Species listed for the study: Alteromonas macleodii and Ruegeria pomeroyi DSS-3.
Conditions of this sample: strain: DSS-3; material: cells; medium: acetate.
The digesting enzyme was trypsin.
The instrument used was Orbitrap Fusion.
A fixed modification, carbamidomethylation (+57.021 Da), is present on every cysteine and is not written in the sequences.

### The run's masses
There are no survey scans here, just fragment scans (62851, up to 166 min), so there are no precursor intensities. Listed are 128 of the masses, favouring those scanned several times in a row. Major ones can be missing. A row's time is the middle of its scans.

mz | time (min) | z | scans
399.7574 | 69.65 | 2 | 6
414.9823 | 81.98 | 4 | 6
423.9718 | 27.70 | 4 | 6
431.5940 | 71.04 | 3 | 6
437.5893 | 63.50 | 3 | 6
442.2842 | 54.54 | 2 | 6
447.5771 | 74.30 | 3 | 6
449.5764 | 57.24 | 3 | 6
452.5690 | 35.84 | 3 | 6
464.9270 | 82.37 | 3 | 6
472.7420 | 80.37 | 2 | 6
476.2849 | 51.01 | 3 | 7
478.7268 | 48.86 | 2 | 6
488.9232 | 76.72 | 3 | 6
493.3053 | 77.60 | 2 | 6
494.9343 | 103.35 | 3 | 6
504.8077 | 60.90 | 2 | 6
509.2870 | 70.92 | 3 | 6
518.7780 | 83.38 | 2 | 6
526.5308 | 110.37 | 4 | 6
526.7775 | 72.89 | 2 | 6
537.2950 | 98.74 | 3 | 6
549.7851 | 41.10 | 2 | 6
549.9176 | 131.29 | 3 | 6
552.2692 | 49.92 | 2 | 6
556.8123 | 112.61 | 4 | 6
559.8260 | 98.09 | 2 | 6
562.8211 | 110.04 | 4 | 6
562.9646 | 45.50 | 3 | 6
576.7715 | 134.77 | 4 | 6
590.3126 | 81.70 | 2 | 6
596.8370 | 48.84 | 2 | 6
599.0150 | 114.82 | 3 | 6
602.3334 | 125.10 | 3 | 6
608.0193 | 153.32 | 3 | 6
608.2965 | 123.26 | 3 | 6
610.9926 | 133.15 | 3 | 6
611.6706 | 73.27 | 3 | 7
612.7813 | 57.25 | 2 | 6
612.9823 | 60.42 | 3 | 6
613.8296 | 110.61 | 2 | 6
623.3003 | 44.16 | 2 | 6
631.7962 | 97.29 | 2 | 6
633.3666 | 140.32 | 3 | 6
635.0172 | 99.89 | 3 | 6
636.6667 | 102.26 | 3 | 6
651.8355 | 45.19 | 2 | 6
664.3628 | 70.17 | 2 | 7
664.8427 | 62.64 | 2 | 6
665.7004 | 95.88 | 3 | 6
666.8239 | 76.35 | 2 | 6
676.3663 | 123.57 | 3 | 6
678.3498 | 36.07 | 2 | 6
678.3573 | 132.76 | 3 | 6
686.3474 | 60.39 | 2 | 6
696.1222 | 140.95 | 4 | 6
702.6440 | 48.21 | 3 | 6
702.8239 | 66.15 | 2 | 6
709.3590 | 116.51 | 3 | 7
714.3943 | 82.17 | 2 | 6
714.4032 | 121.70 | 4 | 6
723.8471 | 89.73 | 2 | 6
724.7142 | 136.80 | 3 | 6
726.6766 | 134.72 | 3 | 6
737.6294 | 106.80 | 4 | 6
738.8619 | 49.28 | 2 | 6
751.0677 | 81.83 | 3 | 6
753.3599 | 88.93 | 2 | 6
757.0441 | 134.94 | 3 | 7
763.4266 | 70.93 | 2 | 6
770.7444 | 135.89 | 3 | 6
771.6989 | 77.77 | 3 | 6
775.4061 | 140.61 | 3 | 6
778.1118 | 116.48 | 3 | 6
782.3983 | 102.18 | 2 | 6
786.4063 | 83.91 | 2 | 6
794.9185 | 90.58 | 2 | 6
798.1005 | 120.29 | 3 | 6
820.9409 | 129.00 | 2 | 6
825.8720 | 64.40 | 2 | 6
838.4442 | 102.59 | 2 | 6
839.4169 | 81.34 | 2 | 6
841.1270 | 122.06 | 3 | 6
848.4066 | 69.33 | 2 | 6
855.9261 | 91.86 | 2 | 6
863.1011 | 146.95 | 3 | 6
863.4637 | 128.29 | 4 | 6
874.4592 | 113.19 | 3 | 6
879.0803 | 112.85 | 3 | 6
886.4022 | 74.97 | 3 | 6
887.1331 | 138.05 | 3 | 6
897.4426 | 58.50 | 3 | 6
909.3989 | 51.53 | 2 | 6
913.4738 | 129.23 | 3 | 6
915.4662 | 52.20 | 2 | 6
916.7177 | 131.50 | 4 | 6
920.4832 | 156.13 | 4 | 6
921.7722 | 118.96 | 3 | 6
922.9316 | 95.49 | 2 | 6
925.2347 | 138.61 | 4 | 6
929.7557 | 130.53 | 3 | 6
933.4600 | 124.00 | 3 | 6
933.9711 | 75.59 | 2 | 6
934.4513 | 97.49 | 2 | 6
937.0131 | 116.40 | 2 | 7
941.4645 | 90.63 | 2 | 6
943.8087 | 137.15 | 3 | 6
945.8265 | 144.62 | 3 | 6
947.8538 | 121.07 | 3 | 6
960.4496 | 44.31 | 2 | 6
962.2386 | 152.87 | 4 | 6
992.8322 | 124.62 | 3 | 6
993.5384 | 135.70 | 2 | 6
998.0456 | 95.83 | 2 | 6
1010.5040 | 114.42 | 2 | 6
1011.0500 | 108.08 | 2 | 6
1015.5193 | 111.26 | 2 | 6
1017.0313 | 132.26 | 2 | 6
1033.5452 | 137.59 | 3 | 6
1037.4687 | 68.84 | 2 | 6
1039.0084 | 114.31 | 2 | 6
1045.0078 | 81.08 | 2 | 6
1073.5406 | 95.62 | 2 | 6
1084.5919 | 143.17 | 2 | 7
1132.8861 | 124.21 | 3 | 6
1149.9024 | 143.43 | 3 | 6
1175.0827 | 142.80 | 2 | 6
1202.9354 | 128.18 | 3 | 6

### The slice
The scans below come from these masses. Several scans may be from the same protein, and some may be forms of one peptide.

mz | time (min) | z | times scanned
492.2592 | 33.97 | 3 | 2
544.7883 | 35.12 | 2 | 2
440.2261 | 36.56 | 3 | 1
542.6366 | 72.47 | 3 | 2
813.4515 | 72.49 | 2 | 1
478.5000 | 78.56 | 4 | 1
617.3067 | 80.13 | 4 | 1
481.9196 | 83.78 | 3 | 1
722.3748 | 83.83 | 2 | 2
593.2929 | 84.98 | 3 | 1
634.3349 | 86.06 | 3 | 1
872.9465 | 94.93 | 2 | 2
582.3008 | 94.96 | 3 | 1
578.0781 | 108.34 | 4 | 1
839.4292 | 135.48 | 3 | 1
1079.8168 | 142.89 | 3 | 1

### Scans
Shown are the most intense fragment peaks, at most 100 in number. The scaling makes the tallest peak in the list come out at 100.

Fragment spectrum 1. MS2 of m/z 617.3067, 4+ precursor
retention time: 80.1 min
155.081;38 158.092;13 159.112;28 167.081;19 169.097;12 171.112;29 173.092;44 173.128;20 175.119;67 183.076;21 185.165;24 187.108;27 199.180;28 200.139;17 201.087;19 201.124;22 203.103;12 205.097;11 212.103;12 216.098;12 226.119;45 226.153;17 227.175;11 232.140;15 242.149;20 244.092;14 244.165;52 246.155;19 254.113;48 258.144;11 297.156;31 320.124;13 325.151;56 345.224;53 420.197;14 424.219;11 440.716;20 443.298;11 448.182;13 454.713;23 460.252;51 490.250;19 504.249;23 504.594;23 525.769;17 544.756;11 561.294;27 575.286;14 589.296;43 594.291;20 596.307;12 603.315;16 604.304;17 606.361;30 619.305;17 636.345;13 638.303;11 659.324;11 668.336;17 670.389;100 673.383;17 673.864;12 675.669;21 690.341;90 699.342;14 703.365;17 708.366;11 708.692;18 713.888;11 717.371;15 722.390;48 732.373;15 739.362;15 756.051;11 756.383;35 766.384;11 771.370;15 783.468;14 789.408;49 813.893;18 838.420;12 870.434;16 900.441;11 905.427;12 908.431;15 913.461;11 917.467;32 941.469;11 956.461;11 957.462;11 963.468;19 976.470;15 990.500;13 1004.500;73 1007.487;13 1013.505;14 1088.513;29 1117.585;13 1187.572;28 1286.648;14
Peak assignments: y1+ +R = 175.119, y2+ +A = 246.155, y3+ +V = 345.224, y4+ +D = 460.252, y5+ +E = 589.296, y6+ +T = 690.341, y7+ +V = 789.408, y8+ +Q = 917.467, y9+ +S = 1004.500, y10+ +L = 1117.585, y16++ = 956.461, y17+++ +L = 675.669, y18+++ +V = 708.692, y19+++ +A = 732.373, y20+++ +A = 756.051, b2+ +EA = 201.087, y1-NH3+ = 158.092, y8-NH3+ = 900.441, b2-H2O+ = 183.076, b3-H2O+ = 254.113, b4-H2O+ = 325.151, b5-H2O+ = 424.219, b14-H2O++ = 766.384, a2+ = 173.092, int(AAV) = 242.149
Top candidate: EAAAVLQEREDHLSQVTEDVAR
Match confidence: 0.90
Could also be: none
Source protein: Chromosome partition protein Smc (smc, Q5LNH7)
Another precursor seems to contribute: FGDQLPTSPLR (2+, m/z 615.83): b2+ = 205.097, b3+ = 320.124, b4+ = 448.182, y6+ = 670.389, y7+ = 783.468

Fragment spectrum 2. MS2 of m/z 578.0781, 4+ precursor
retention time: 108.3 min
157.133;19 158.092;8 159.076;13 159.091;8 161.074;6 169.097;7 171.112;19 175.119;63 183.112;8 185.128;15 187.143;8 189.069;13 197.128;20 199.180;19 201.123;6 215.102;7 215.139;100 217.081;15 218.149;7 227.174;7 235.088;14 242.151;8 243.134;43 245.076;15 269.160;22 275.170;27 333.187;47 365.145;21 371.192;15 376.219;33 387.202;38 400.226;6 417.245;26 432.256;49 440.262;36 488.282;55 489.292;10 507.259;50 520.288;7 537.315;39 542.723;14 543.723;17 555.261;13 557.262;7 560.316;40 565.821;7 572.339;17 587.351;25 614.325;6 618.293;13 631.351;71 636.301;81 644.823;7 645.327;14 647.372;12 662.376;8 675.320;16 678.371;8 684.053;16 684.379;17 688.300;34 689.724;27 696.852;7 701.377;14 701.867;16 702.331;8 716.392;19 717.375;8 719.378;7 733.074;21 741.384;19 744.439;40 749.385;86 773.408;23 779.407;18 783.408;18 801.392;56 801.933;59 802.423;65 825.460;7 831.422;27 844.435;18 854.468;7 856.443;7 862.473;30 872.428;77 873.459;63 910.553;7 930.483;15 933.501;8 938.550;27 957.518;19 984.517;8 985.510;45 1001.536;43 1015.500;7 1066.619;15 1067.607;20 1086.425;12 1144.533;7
Peak assignments: y1+ +R = 175.119, y3+ +SA = 333.187, y4+ +V = 432.256, y5+ +Q = 560.316, y6+ +A = 631.351, y7+ +L = 744.439, y9+ +QE = 1001.536, y18+++ = 689.724, b2+ +LE = 243.134, b3+ +Q = 371.192, y1-NH3+ = 158.092, y6-NH3+ = 614.325, y8-NH3+ = 856.443, y9-NH3+ = 984.517, a2+ = 215.139
Top candidate: LEQLNRLEALKQELAQVSAR
Match confidence: 0.90
Could also be: none
Source protein: Chromosome partition protein Smc (smc, Q5LNH7)
Another precursor seems to contribute: MGLDRDIALLEMTGAK (3+, m/z 578.64): b2+ = 189.069, y2+ = 218.149, y3+ = 275.170, y4+ = 376.219, y5+ = 507.259, y6+ = 636.301, y7+ = 749.385, b7+ = 801.392, y8+ = 862.473, b8+ = 872.428, y9+ = 933.501, b9+ = 985.510

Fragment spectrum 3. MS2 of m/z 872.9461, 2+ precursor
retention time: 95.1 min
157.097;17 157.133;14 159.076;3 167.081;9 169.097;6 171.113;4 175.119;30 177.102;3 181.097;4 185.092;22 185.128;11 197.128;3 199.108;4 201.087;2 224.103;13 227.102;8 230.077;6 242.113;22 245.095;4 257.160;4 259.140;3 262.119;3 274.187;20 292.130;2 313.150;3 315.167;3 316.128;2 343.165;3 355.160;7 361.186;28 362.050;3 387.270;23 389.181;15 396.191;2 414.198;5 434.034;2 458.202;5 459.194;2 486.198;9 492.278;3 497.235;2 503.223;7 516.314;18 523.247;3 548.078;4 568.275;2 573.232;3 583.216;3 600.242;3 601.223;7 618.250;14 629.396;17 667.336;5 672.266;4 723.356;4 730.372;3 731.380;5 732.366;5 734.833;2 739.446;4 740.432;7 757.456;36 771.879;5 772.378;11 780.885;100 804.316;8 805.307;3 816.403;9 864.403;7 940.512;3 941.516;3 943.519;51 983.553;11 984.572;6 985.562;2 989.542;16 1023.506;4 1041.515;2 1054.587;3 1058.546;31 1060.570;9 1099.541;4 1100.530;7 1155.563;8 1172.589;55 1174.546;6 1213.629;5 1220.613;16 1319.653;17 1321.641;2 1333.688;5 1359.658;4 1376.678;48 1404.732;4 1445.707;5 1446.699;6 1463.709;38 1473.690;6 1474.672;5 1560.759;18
Peak assignments: y1+ +R = 175.119, y2+ +V = 274.187, y3+ +I = 387.270, y4+ +E = 516.314, y5+ +L = 629.396, y6+ +Q = 757.456, y8+ +AD = 943.519, y9+ +D = 1058.546, y10+ +N = 1172.589, y11+ +F = 1319.653, y12+ +G = 1376.678, y13+ +S = 1463.709, y14+ +P = 1560.759, y14++ = 780.885, y15++ +A = 816.403, b2+ +LA = 185.128, y2-NH3+ = 257.160, y6-H2O+ = 739.446, y6-NH3+ = 740.432, y9-NH3+ = 1041.515, y10-NH3+ = 1155.563, y12-NH3+ = 1359.658, y13-H2O+ = 1445.707, y13-H2O++ = 723.356, y14-H2O++ = 771.879, y14-NH3++ = 772.378, a2+ = 157.133, int(PS-CO) = 157.097, int(PS-H2O) = 167.081, int(AP) = 169.097, int(PS) = 185.092, int(PSG-H2O) = 224.103, int(ND) = 230.077, int(PSG) = 242.113, int(FN) = 262.119, int(SGF) = 292.130, int(APSG) = 313.150, int(PSGF) = 389.181, int(PSGFN) = 503.223, int(PSGFND) = 618.250, y13-H2O+ iso1 = 1446.699
Top candidate: LAPSGFNDADQLEIVR
Match confidence: 0.99
Could also be: none
Source protein: Chromosome partition protein Smc (smc, Q5LNH7)

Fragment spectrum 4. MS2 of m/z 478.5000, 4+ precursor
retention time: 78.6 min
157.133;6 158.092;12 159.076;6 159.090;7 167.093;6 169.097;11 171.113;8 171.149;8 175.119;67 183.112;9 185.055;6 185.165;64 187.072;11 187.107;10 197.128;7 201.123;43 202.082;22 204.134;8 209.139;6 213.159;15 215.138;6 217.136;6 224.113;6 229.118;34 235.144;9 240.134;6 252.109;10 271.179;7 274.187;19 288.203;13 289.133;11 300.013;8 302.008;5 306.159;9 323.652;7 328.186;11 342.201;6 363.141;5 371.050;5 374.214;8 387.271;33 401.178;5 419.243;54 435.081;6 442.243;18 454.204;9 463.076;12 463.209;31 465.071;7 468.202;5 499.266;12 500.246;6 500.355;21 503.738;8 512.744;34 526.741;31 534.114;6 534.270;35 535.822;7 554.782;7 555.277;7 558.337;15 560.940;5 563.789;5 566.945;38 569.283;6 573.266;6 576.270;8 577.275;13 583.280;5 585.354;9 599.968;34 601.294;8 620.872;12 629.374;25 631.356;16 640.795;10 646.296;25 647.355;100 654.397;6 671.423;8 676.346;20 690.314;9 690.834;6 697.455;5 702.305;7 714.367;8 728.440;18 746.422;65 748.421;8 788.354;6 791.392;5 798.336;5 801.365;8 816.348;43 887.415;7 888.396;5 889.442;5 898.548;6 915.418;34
Peak assignments: y1+ +R = 175.119, y2+ +M = 306.159, y3+ +L = 419.243, y4+ +D = 534.270, y5+ +L = 647.355, y6+ +V = 746.422, y7++ +H = 442.243, y9++ +GG = 499.266, y10++ +E = 563.789, y15+++ = 566.945, y16+++ +V = 599.968, b2+ +LV = 213.159, b3+ +E = 342.201, b11++ = 583.280, y1-NH3+ = 158.092, y2-NH3+ = 289.133, y10-H2O++ = 554.782, y10-NH3++ = 555.277, a2+ = 185.165, int(GGH) = 252.109, int(VLD) = 328.186, int(ERD) = 401.178, int(VERD) = 500.246
Top candidate: LVERDTAEGGHVLDLMR
Match confidence: 0.99
Could also be: none
Source protein: Chromosome partition protein Smc (smc, Q5LNH7)

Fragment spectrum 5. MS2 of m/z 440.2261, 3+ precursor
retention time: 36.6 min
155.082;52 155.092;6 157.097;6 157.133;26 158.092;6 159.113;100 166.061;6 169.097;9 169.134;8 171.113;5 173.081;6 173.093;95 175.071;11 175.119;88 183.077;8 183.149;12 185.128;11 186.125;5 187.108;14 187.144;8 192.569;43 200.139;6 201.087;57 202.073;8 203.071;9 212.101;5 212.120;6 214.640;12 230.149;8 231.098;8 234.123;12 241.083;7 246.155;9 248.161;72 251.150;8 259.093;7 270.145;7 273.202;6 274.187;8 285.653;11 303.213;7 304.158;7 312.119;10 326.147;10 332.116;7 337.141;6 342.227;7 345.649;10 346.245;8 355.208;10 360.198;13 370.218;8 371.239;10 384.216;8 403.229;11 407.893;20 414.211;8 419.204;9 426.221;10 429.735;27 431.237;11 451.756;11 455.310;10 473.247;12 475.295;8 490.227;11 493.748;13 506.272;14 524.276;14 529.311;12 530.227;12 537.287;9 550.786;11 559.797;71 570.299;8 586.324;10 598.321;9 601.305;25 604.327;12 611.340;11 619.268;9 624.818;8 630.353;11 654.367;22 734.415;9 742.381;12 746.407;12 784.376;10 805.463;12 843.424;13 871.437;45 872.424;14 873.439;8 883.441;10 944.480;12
Peak assignments: y2+ +TK = 248.161, y10++ = 524.276, y11++ +A = 559.797, b2+ +AE = 201.087, y2-H2O+ = 230.149, y11-H2O++ = 550.786, b2-H2O+ = 183.077, a2+ = 173.093, int(AADR) = 414.211
Top candidate: AEAADRLASGETK
Match confidence: 0.90
Could also be: none
Source protein: Chromosome partition protein Smc (smc, Q5LNH7)

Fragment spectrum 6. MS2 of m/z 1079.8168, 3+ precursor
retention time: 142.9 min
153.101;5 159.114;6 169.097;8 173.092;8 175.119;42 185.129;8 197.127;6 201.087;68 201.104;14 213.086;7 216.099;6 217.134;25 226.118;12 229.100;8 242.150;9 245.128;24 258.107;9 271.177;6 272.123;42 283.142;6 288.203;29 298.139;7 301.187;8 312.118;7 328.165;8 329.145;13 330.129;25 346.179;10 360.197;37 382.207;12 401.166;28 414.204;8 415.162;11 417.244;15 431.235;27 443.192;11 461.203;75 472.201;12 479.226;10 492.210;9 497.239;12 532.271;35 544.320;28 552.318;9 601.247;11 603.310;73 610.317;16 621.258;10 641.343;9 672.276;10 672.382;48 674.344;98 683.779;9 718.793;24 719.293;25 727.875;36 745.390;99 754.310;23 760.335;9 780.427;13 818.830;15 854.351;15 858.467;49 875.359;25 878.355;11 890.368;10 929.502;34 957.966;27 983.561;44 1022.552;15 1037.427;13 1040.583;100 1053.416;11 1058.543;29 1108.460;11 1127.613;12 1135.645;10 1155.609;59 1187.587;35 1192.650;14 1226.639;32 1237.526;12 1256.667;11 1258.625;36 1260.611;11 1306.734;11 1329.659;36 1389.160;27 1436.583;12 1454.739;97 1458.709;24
Peak assignments: y1+ +R = 175.119, y2+ +L = 288.203, y3+ +E = 417.244, y4+ +D = 532.271, y5+ +A = 603.310, y6+ +A = 674.344, y7+ +A = 745.390, y8+ +L = 858.467, y9+ +A = 929.502, y10+ +E = 1058.543, y11+ +E = 1187.587, y12+ +A = 1258.625, y13+ +A = 1329.659, y14+ +E = 1458.709, b3+ +AGE = 258.107, b4+ +A = 329.145, b5+ +Y = 492.210, b6+ +E = 621.258, b9+ +GAE = 878.355, b15+ = 1436.583, y2-NH3+ = 271.177, int(AAE) = 272.123, int(AEE-H2O) = 312.118, int(AEE) = 330.129, int(AAEE) = 401.166
Top candidate: AGEAYEGAESAAEEAAEAAEAAEEALAAADELR via the M+1 peak
Match confidence: 0.99
Could also be: none
Source protein: Chromosome partition protein Smc (smc, Q5LNH7)

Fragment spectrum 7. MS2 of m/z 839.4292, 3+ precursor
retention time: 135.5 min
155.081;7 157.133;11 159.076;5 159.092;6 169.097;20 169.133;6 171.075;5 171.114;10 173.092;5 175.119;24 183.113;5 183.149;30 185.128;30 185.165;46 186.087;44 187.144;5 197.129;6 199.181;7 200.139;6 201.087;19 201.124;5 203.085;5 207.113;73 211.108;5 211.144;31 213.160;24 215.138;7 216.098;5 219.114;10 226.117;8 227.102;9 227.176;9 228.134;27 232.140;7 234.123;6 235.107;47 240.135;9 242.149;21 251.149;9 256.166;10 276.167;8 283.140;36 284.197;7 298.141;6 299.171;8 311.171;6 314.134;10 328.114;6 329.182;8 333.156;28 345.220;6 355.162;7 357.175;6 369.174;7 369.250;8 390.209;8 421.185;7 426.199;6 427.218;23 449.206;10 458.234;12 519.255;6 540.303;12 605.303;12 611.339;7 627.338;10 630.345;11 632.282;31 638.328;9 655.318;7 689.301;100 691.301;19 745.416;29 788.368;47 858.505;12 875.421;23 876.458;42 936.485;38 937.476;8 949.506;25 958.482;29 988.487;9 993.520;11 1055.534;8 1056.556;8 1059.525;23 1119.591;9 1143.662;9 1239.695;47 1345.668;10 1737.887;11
Peak assignments: y4+ = 421.185, y6+ +PN = 632.282, y7+ +G = 689.301, y8+ +V = 788.368, y10+ +GI = 958.482, y11+ +T = 1059.525, b2+ +SF = 235.107, b4+ +VD = 449.206, b8+ = 875.421, b9+ +I = 988.487, y18-NH3+ = 1737.887, a2+ = 207.113, int(DPT) = 314.134, int(GLTG) = 329.182, int(IADG) = 357.175, int(PTDL) = 427.218, int(PTDLI) = 540.303
Top candidate: SFVDPTDLIIADGLTGIVGPNGCGK
Match confidence: 0.90
Could also be: none
Source protein: Chromosome partition protein Smc (smc, Q5LNH7)

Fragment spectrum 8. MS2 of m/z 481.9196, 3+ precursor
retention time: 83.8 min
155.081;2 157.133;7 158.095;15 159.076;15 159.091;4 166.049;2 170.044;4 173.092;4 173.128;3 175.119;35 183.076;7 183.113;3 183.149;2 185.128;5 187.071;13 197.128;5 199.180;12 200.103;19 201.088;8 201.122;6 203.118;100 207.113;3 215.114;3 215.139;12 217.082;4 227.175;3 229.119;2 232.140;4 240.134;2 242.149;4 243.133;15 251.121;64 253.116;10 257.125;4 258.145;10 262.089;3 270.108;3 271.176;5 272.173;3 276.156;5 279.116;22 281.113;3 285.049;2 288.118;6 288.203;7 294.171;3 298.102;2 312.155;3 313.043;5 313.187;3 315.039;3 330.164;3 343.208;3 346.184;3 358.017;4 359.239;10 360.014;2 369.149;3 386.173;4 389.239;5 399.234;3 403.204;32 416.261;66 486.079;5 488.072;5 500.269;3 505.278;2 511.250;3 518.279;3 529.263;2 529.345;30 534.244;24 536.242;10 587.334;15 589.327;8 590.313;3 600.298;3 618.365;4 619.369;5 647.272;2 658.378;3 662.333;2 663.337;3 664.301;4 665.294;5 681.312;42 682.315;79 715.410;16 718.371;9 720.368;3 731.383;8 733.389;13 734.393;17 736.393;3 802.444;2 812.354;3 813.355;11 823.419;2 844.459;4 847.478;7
Peak assignments: y1+ +R = 175.119, y2+ +I = 288.203, y3+ +A = 359.239, y4+ +G = 416.261, y5+ +L = 529.345, y7+ +GE = 715.410, y8+ +E = 844.459, b2+ +AQ = 200.103, b3+ +L = 313.187, b5+ +SE = 529.263, b6+ +A = 600.298, y1-NH3+ = 158.095, y2-NH3+ = 271.176, y4-NH3+ = 399.234, b2-NH3+ = 183.076, b5-H2O+ = 511.250, int(LGA) = 242.149, int(SEA-H2O) = 270.108, int(SEA) = 288.118, int(LSE-H2O) = 312.155, int(LSE) = 330.164
Top candidate: AQLSEAEGELGAIR
Match confidence: 0.99
Could also be: none
Source protein: Chromosome partition protein Smc (smc, Q5LNH7)

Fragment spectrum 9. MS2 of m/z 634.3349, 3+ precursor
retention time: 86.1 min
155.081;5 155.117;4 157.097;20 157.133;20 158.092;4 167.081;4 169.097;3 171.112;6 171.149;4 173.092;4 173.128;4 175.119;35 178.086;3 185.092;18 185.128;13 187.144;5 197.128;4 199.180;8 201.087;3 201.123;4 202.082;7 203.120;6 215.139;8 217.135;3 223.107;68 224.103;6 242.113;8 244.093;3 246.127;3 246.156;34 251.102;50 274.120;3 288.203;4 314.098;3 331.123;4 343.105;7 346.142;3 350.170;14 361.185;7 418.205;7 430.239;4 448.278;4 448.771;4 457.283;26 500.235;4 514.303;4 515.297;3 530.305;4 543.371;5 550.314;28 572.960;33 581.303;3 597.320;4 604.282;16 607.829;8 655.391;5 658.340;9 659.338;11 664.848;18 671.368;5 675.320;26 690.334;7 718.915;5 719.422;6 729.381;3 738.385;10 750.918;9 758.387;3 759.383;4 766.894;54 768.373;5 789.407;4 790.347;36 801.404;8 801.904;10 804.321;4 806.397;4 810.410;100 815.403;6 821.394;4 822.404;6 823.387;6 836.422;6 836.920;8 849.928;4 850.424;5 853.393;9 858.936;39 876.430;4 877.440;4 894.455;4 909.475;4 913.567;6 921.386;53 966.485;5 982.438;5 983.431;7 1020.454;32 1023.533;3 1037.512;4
Against scan 3, this peptide measures about 156.11 Da heavier. The peaks in common include that scan's b2+ and y1+. Moved by the same mass, divided by the ion's charge: that scan's y3+ to 543.371 (y4+ here), y14++ to 858.936 (y15++ here), y15++ to 894.455 (y16++ here).
Peak assignments: y1+ +R = 175.119, y4+ +IVR = 543.371, y7++ +QLE = 457.283, y9++ +AD = 550.314, y10++ +D = 607.829, y11++ +N = 664.848, y12++ +F = 738.385, y13++ +G = 766.894, y14++ +S = 810.410, y15++ +P = 858.936, y15+++ = 572.960, y16++ +A = 894.455, b2+ +LA = 185.128, y1-NH3+ = 158.092, y5-NH3+ = 655.391, y7-H2O++ = 448.278, y7-NH3++ = 448.771, y12-H2O++ = 729.381, y13-NH3++ = 758.387, y14-H2O++ = 801.404, y14-NH3++ = 801.904, y15-H2O++ = 849.928, y15-NH3++ = 850.424, a2+ = 157.133, int(PSG-H2O) = 224.103, int(PSG) = 242.113
Top candidate: LAPSGFNDADQLEIVRR
Match confidence: 0.99
Could also be: none
Source protein: Chromosome partition protein Smc (smc, Q5LNH7)

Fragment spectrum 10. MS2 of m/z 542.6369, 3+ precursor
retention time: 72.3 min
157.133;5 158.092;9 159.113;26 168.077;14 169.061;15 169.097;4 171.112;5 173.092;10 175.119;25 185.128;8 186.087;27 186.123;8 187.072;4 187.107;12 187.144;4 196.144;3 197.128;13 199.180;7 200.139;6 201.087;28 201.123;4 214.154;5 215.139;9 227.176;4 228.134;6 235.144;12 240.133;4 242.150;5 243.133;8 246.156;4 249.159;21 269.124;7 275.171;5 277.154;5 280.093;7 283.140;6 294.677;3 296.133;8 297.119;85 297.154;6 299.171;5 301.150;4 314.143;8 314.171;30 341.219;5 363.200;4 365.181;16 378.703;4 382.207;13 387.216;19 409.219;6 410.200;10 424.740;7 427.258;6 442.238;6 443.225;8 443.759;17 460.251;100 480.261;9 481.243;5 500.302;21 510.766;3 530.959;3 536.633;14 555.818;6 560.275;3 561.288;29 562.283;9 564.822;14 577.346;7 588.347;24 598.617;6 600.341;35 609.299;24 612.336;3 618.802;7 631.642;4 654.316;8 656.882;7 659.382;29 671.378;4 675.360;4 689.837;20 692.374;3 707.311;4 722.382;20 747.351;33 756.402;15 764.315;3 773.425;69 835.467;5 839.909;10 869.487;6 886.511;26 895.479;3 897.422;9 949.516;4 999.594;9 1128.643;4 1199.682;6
Peak assignments: y1+ +R = 175.119, y3+ +TS = 363.200, y4+ +P = 460.251, y5+ +K = 588.347, y5++ = 294.677, y6+ +A = 659.382, y7+ +N = 773.425, y7++ = 387.216, y8+ +I = 886.511, y8++ = 443.759, y9+ +L = 999.594, y9++ = 500.302, y10+ +E = 1128.643, y10++ = 564.822, y11+ +A = 1199.682, y11++ = 600.341, y12++ +I = 656.882, b2+ +QG = 186.087, b3+ +Q = 314.143, y4-H2O+ = 442.238, y4-NH3+ = 443.225, y7-NH3+ = 756.402, y7-NH3++ = 378.703, y8-NH3+ = 869.487, y10-H2O++ = 555.818, b2-H2O+ = 168.077, b2-NH3+ = 169.061, b3-H2O+ = 296.133, b3-NH3+ = 297.119, b4-H2O+ = 409.219, b4-NH3+ = 410.200, b5-H2O+ = 480.261, b5-NH3+ = 481.243, b6-H2O+ = 609.299, b7-H2O+ = 722.382, b8-H2O+ = 835.467, b9-H2O+ = 949.516, a2+ = 158.092, parent-H2O+++ = 536.633, int(IA-CO) = 157.133, int(AE-CO) = 173.092, int(IA) = 185.128, int(LI-CO) = 199.180, int(AK) = 200.139, int(AE) = 201.087, int(QI-CO) = 214.154, int(EL-CO) = 215.139, int(LI) = 227.176, int(IN) = 228.134, int(QI) = 242.150, int(EL) = 243.133, int(GQI) = 299.171, int(IAE) = 314.171, int(LIN) = 341.219
Top candidate: QGQIAELINAKPTSR
Match confidence: 0.99
Could also be: none
Source protein: Chromosome partition protein Smc (smc, Q5LNH7)

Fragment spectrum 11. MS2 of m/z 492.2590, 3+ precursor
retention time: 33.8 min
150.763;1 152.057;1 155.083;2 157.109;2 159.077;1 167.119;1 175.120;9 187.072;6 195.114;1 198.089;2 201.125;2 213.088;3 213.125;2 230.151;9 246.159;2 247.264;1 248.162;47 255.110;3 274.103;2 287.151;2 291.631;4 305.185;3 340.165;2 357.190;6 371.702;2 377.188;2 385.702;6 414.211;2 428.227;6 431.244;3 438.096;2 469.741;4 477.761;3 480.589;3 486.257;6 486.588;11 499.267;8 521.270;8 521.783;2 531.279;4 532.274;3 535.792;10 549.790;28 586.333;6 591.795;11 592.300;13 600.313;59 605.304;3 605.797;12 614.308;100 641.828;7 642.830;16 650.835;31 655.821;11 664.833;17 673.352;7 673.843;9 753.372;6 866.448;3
Peak assignments: y2+ +TK = 248.162, y6+ = 592.300, y8++ +RL = 431.244, b3+ +RAE = 357.190, b4+ +A = 428.227, b5+ +A = 499.267, b7++ +DR = 385.702, b9++ +LA = 477.761, b10++ +S = 521.270, b11++ +G = 549.790, b12++ +E = 614.308, b13++ +T = 664.833, y2-H2O+ = 230.151, y13-H2O++ = 650.835, b3-NH3+ = 340.165, b7-NH3+ = 753.372, b7-NH3++ = 377.188, b8-NH3+ = 866.448, b12-H2O++ = 605.304, b12-NH3++ = 605.797, b13-H2O++ = 655.821, parent-H2O+++ = 486.257, parent-NH3+++ = 486.588, int(AS) = 159.077, int(AD) = 187.072, int(SGE) = 274.103, int(AADR) = 414.211
Top candidate: RAEAADRLASGETK
Match confidence: 0.99
Could also be: none
Source protein: Chromosome partition protein Smc (smc, Q5LNH7)

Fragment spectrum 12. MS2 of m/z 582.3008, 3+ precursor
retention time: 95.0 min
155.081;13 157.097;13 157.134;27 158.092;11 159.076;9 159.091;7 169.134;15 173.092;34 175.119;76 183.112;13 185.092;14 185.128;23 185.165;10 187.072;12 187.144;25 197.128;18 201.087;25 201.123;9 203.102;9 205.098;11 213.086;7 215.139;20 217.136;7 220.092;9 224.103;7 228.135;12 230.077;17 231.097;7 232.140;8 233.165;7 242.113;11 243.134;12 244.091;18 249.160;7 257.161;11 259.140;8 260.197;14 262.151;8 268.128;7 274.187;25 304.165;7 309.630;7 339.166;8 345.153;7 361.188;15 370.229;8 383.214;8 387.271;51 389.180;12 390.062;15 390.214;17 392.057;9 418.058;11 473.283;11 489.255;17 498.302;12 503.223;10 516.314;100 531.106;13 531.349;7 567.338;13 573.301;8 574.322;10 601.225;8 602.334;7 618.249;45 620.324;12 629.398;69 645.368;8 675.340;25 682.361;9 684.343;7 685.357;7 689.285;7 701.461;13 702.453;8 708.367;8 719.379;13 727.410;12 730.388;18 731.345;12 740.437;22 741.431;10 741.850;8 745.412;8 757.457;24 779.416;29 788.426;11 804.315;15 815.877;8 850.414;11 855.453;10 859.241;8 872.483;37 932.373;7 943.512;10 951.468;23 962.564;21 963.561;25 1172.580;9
The same neutral mass as scan 3, in a different charge state and at about the same time. Shared peaks include that scan's y1+, y2+, y3+, y4+, y5+, y6+, y8+ and y10+.
Peak assignments: y1+ +R = 175.119, y2+ +V = 274.187, y3+ +I = 387.271, y4+ +E = 516.314, y5+ +L = 629.398, y6+ +Q = 757.457, y7+ +D = 872.483, y8+ +A = 943.512, y10+ +ND = 1172.580, b2+ +LA = 185.128, b6+ = 573.301, y1-NH3+ = 158.092, y2-NH3+ = 257.161, y4-H2O+ = 498.302, y6-H2O++ = 370.229, y7-NH3+ = 855.453, a2+ = 157.134, int(PSG-H2O) = 224.103, int(PSG) = 242.113, int(PSGF) = 389.180, int(PSGFN) = 503.223, int(PSGFND) = 618.249
Top candidate: LAPSGFNDADQLEIVR
Match confidence: 0.99
Could also be: none
Source protein: Chromosome partition protein Smc (smc, Q5LNH7)

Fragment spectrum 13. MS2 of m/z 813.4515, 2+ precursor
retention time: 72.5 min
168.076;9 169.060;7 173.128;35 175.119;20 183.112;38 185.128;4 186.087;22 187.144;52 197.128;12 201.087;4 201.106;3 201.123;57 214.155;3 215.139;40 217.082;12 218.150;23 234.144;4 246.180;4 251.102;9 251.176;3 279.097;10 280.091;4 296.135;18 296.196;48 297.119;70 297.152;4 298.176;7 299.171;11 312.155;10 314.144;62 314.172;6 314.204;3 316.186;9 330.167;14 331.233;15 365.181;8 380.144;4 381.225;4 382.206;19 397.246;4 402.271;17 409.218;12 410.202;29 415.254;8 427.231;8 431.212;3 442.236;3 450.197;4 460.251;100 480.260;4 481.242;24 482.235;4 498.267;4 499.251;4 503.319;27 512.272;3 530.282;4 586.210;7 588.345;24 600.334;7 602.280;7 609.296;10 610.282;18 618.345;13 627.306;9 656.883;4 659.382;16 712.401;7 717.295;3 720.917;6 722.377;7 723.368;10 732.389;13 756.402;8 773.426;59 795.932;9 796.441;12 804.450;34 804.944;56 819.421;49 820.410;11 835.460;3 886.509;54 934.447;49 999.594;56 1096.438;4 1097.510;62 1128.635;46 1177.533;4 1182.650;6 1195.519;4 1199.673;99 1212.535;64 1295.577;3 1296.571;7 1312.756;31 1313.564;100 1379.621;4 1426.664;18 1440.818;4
The same neutral mass as scan 10, in a different charge state and at about the same time. The peaks in common include that scan's y6+, y7+, y8+, y9+, y10+, y11+, y11++ and y12++.
Peak assignments: y1+ +R = 175.119, y4+ +PTS = 460.251, y5+ +K = 588.345, y6+ +A = 659.382, y7+ +N = 773.426, y8+ +I = 886.509, y9+ +L = 999.594, y10+ +E = 1128.635, y11+ +A = 1199.673, y11++ = 600.334, y12+ +I = 1312.756, y12++ = 656.883, y13+ +Q = 1440.818, y13++ = 720.917, b2+ +QG = 186.087, b3+ +Q = 314.144, b4+ +I = 427.231, b5+ +A = 498.267, b6+ +E = 627.306, y4-H2O+ = 442.236, y7-NH3+ = 756.402, y11-NH3+ = 1182.650, y13-NH3++ = 712.401, b2-H2O+ = 168.076, b2-NH3+ = 169.060, b3-H2O+ = 296.135, b3-NH3+ = 297.119, b4-H2O+ = 409.218, b4-NH3+ = 410.202, b5-H2O+ = 480.260, b5-NH3+ = 481.242, b6-H2O+ = 609.296, b6-NH3+ = 610.282, b7-H2O+ = 722.377, b7-NH3+ = 723.368, b8-H2O+ = 835.460, parent-H2O++ = 804.450, parent-NH3++ = 804.944, int(IA) = 185.128, int(AE) = 201.087, int(GQI) = 299.171, int(IAE) = 314.172
Top candidate: QGQIAELINAKPTSR
Match confidence: 0.99
Could also be: none
Source protein: Chromosome partition protein Smc (smc, Q5LNH7)
Another precursor seems to contribute: VTITDYDSNDTALAK (2+, m/z 813.89): b2+ = 201.123, y2+ = 218.150, y3+ = 331.233, y4+ = 402.271, b4+ = 415.254, y5+ = 503.319, b5+ = 530.282, y6+ = 618.345, y7+ = 732.389, y8+ = 819.421, y9+ = 934.447, y10+ = 1097.510, y11+ = 1212.535, y13+ = 1426.664

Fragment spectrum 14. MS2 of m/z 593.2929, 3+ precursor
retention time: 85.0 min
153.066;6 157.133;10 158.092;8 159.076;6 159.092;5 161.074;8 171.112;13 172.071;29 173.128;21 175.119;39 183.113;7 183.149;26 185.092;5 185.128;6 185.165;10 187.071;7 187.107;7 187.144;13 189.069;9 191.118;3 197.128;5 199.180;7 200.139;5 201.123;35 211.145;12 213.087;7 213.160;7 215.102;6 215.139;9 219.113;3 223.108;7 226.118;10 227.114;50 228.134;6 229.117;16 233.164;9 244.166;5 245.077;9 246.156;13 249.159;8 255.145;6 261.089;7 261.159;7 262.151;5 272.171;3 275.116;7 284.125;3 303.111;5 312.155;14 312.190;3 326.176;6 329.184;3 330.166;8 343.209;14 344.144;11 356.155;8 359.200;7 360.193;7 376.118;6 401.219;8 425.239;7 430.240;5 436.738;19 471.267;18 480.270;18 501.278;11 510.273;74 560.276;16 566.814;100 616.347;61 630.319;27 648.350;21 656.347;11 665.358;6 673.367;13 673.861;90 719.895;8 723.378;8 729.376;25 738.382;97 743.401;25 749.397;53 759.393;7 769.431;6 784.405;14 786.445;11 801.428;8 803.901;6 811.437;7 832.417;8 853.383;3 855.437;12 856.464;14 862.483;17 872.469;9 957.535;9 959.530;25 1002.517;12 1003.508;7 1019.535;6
Peak assignments: y1+ +R = 175.119, y2+ +A = 246.156, y3+ +P = 343.209, y6+ +SSR = 673.367, y8+ +GA = 801.428, y8++ = 401.219, y9+ +A = 872.469, y9++ = 436.738, y10+ +F = 1019.535, y10++ = 510.273, y11++ +I = 566.814, y12++ +V = 616.347, y13++ +D = 673.861, y14++ +E = 738.382, y15++ +M = 803.901, y16++ +G = 832.417, b3+ +GGG = 172.071, b4+ +M = 303.111, y1-NH3+ = 158.092, y6-NH3+ = 656.347, y8-NH3+ = 784.405, y9-NH3+ = 855.437, y10-NH3+ = 1002.517, y14-H2O++ = 729.376, a4+ = 275.116, int(AS) = 159.076, int(GM-CO) = 161.074, int(VI-CO) = 185.165, int(DV-CO) = 187.107, int(GM) = 189.069, int(FA-CO) = 191.118, int(VI) = 213.160, int(DV) = 215.102, int(FA) = 219.113, int(IF-CO) = 233.164, int(ED) = 245.077, int(ME) = 261.089, int(IF) = 261.159, int(EDV) = 344.144, int(MED) = 376.118
Top candidate: GGGMEDVIFAGASSRPAR
Match confidence: 0.99
Could also be: none
Source protein: Chromosome partition protein Smc (smc, Q5LNH7)

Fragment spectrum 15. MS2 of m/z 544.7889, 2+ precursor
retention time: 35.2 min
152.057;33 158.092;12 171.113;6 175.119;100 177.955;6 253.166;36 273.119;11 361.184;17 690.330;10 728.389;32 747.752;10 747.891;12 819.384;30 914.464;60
Peak assignments: y1+ +R = 175.119, y3+ +AD = 361.184, y6+ +VTE = 690.330, y7+ +E = 819.384, b6+ = 728.389, b8+ +AD = 914.464, y1-NH3+ = 158.092, y2-NH3+ = 273.119, b2-NH3+ = 253.166
Top candidate: LREVTEADR
Match confidence: 0.99
Could also be: none
Source protein: Chromosome partition protein Smc (smc, Q5LNH7)

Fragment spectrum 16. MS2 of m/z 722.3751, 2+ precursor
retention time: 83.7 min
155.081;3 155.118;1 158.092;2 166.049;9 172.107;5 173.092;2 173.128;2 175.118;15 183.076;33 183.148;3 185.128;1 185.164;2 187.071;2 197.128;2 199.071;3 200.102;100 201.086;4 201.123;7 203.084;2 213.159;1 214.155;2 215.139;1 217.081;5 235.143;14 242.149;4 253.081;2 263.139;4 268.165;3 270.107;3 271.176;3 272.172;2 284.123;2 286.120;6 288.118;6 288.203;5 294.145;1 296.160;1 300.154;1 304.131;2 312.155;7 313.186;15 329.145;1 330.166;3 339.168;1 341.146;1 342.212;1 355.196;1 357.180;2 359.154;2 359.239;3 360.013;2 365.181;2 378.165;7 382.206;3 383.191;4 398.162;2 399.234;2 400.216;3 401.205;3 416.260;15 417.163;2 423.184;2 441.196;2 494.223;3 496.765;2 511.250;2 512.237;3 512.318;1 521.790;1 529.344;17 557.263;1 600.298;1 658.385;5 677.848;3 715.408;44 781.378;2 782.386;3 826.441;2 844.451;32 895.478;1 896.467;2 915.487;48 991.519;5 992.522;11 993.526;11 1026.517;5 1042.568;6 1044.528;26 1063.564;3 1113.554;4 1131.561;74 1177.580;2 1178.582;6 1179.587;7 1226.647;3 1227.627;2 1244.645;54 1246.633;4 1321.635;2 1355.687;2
The same neutral mass as scan 8, at another charge and at about the same time. The peaks in common include that scan's b6+, y1+, y2+, y3+, y4+, y5+, y7+ and y8+.
Peak assignments: y1+ +R = 175.118, y2+ +I = 288.203, y3+ +A = 359.239, y4+ +G = 416.260, y5+ +L = 529.344, y6+ +E = 658.385, y7+ +G = 715.408, y8+ +E = 844.451, y9+ +A = 915.487, y10+ +E = 1044.528, y11+ +S = 1131.561, y12+ +L = 1244.645, b2+ +AQ = 200.102, b3+ +L = 313.186, b4+ +S = 400.216, b6+ +EA = 600.298, y1-NH3+ = 158.092, y2-NH3+ = 271.176, y3-NH3+ = 342.212, y4-NH3+ = 399.234, y5-NH3+ = 512.318, y8-H2O+ = 826.441, y10-H2O+ = 1026.517, y11-H2O+ = 1113.554, y12-NH3+ = 1227.627, y13-NH3+ = 1355.687, y13-H2O++ = 677.848, b2-NH3+ = 183.076, b3-NH3+ = 296.160, b4-H2O+ = 382.206, b4-NH3+ = 383.191, b5-H2O+ = 511.250, b5-NH3+ = 512.237, a2+ = 172.107, int(EA-CO) = 173.092, int(LS-CO) = 173.128, int(AI) = 185.128, int(EG) = 187.071, int(SE-H2O) = 199.071, int(EA) = 201.086, int(LS) = 201.123, int(QL-CO) = 214.155, int(SE) = 217.081, int(QL) = 242.149, int(SEA-H2O) = 270.107, int(SEA) = 288.118, int(GEL) = 300.154, int(LSE-H2O) = 312.155, int(LSE) = 330.166, int(LSEA) = 401.205, int(SEAE) = 417.163
Top candidate: AQLSEAEGELGAIR
Match confidence: 0.99
Could also be: none
Source protein: Chromosome partition protein Smc (smc, Q5LNH7)

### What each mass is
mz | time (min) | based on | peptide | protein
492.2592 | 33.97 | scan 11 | RAEAADRLASGETK | smc
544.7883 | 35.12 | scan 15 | LREVTEADR | smc
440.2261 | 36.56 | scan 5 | AEAADRLASGETK | smc
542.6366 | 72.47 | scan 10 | QGQIAELINAKPTSR | smc
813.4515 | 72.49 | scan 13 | QGQIAELINAKPTSR | smc
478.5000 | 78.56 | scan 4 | LVERDTAEGGHVLDLMR | smc
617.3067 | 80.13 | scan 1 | EAAAVLQEREDHLSQVTEDVAR | smc
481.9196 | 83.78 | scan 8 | AQLSEAEGELGAIR | smc
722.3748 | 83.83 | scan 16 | AQLSEAEGELGAIR | smc
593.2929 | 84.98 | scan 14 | GGGMEDVIFAGASSRPAR | smc
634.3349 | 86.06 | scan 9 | LAPSGFNDADQLEIVRR | smc
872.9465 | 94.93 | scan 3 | LAPSGFNDADQLEIVR | smc
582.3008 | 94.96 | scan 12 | LAPSGFNDADQLEIVR | smc
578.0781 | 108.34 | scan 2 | LEQLNRLEALKQELAQVSAR | smc
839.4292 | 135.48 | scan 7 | SFVDPTDLIIADGLTGIVGPNGCGK | smc
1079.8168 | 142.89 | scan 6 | AGEAYEGAESAAEEAAEAAEAAEEALAAADELR via the M+1 peak | smc

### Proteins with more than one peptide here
- Scans 1, 2, 3, 4, 5, 6, 7, 8, 9, 10, 11, 12, 13, 14, 15 and 16: 13 peptides of Chromosome partition protein Smc (smc, Q5LNH7). These scans cover residues 13-37, 58-75, 90-106, 146-160, 372-393, 436-468, 480-493, 502-518, 633-652, 667-675 and 848-861 of its 1151 residues.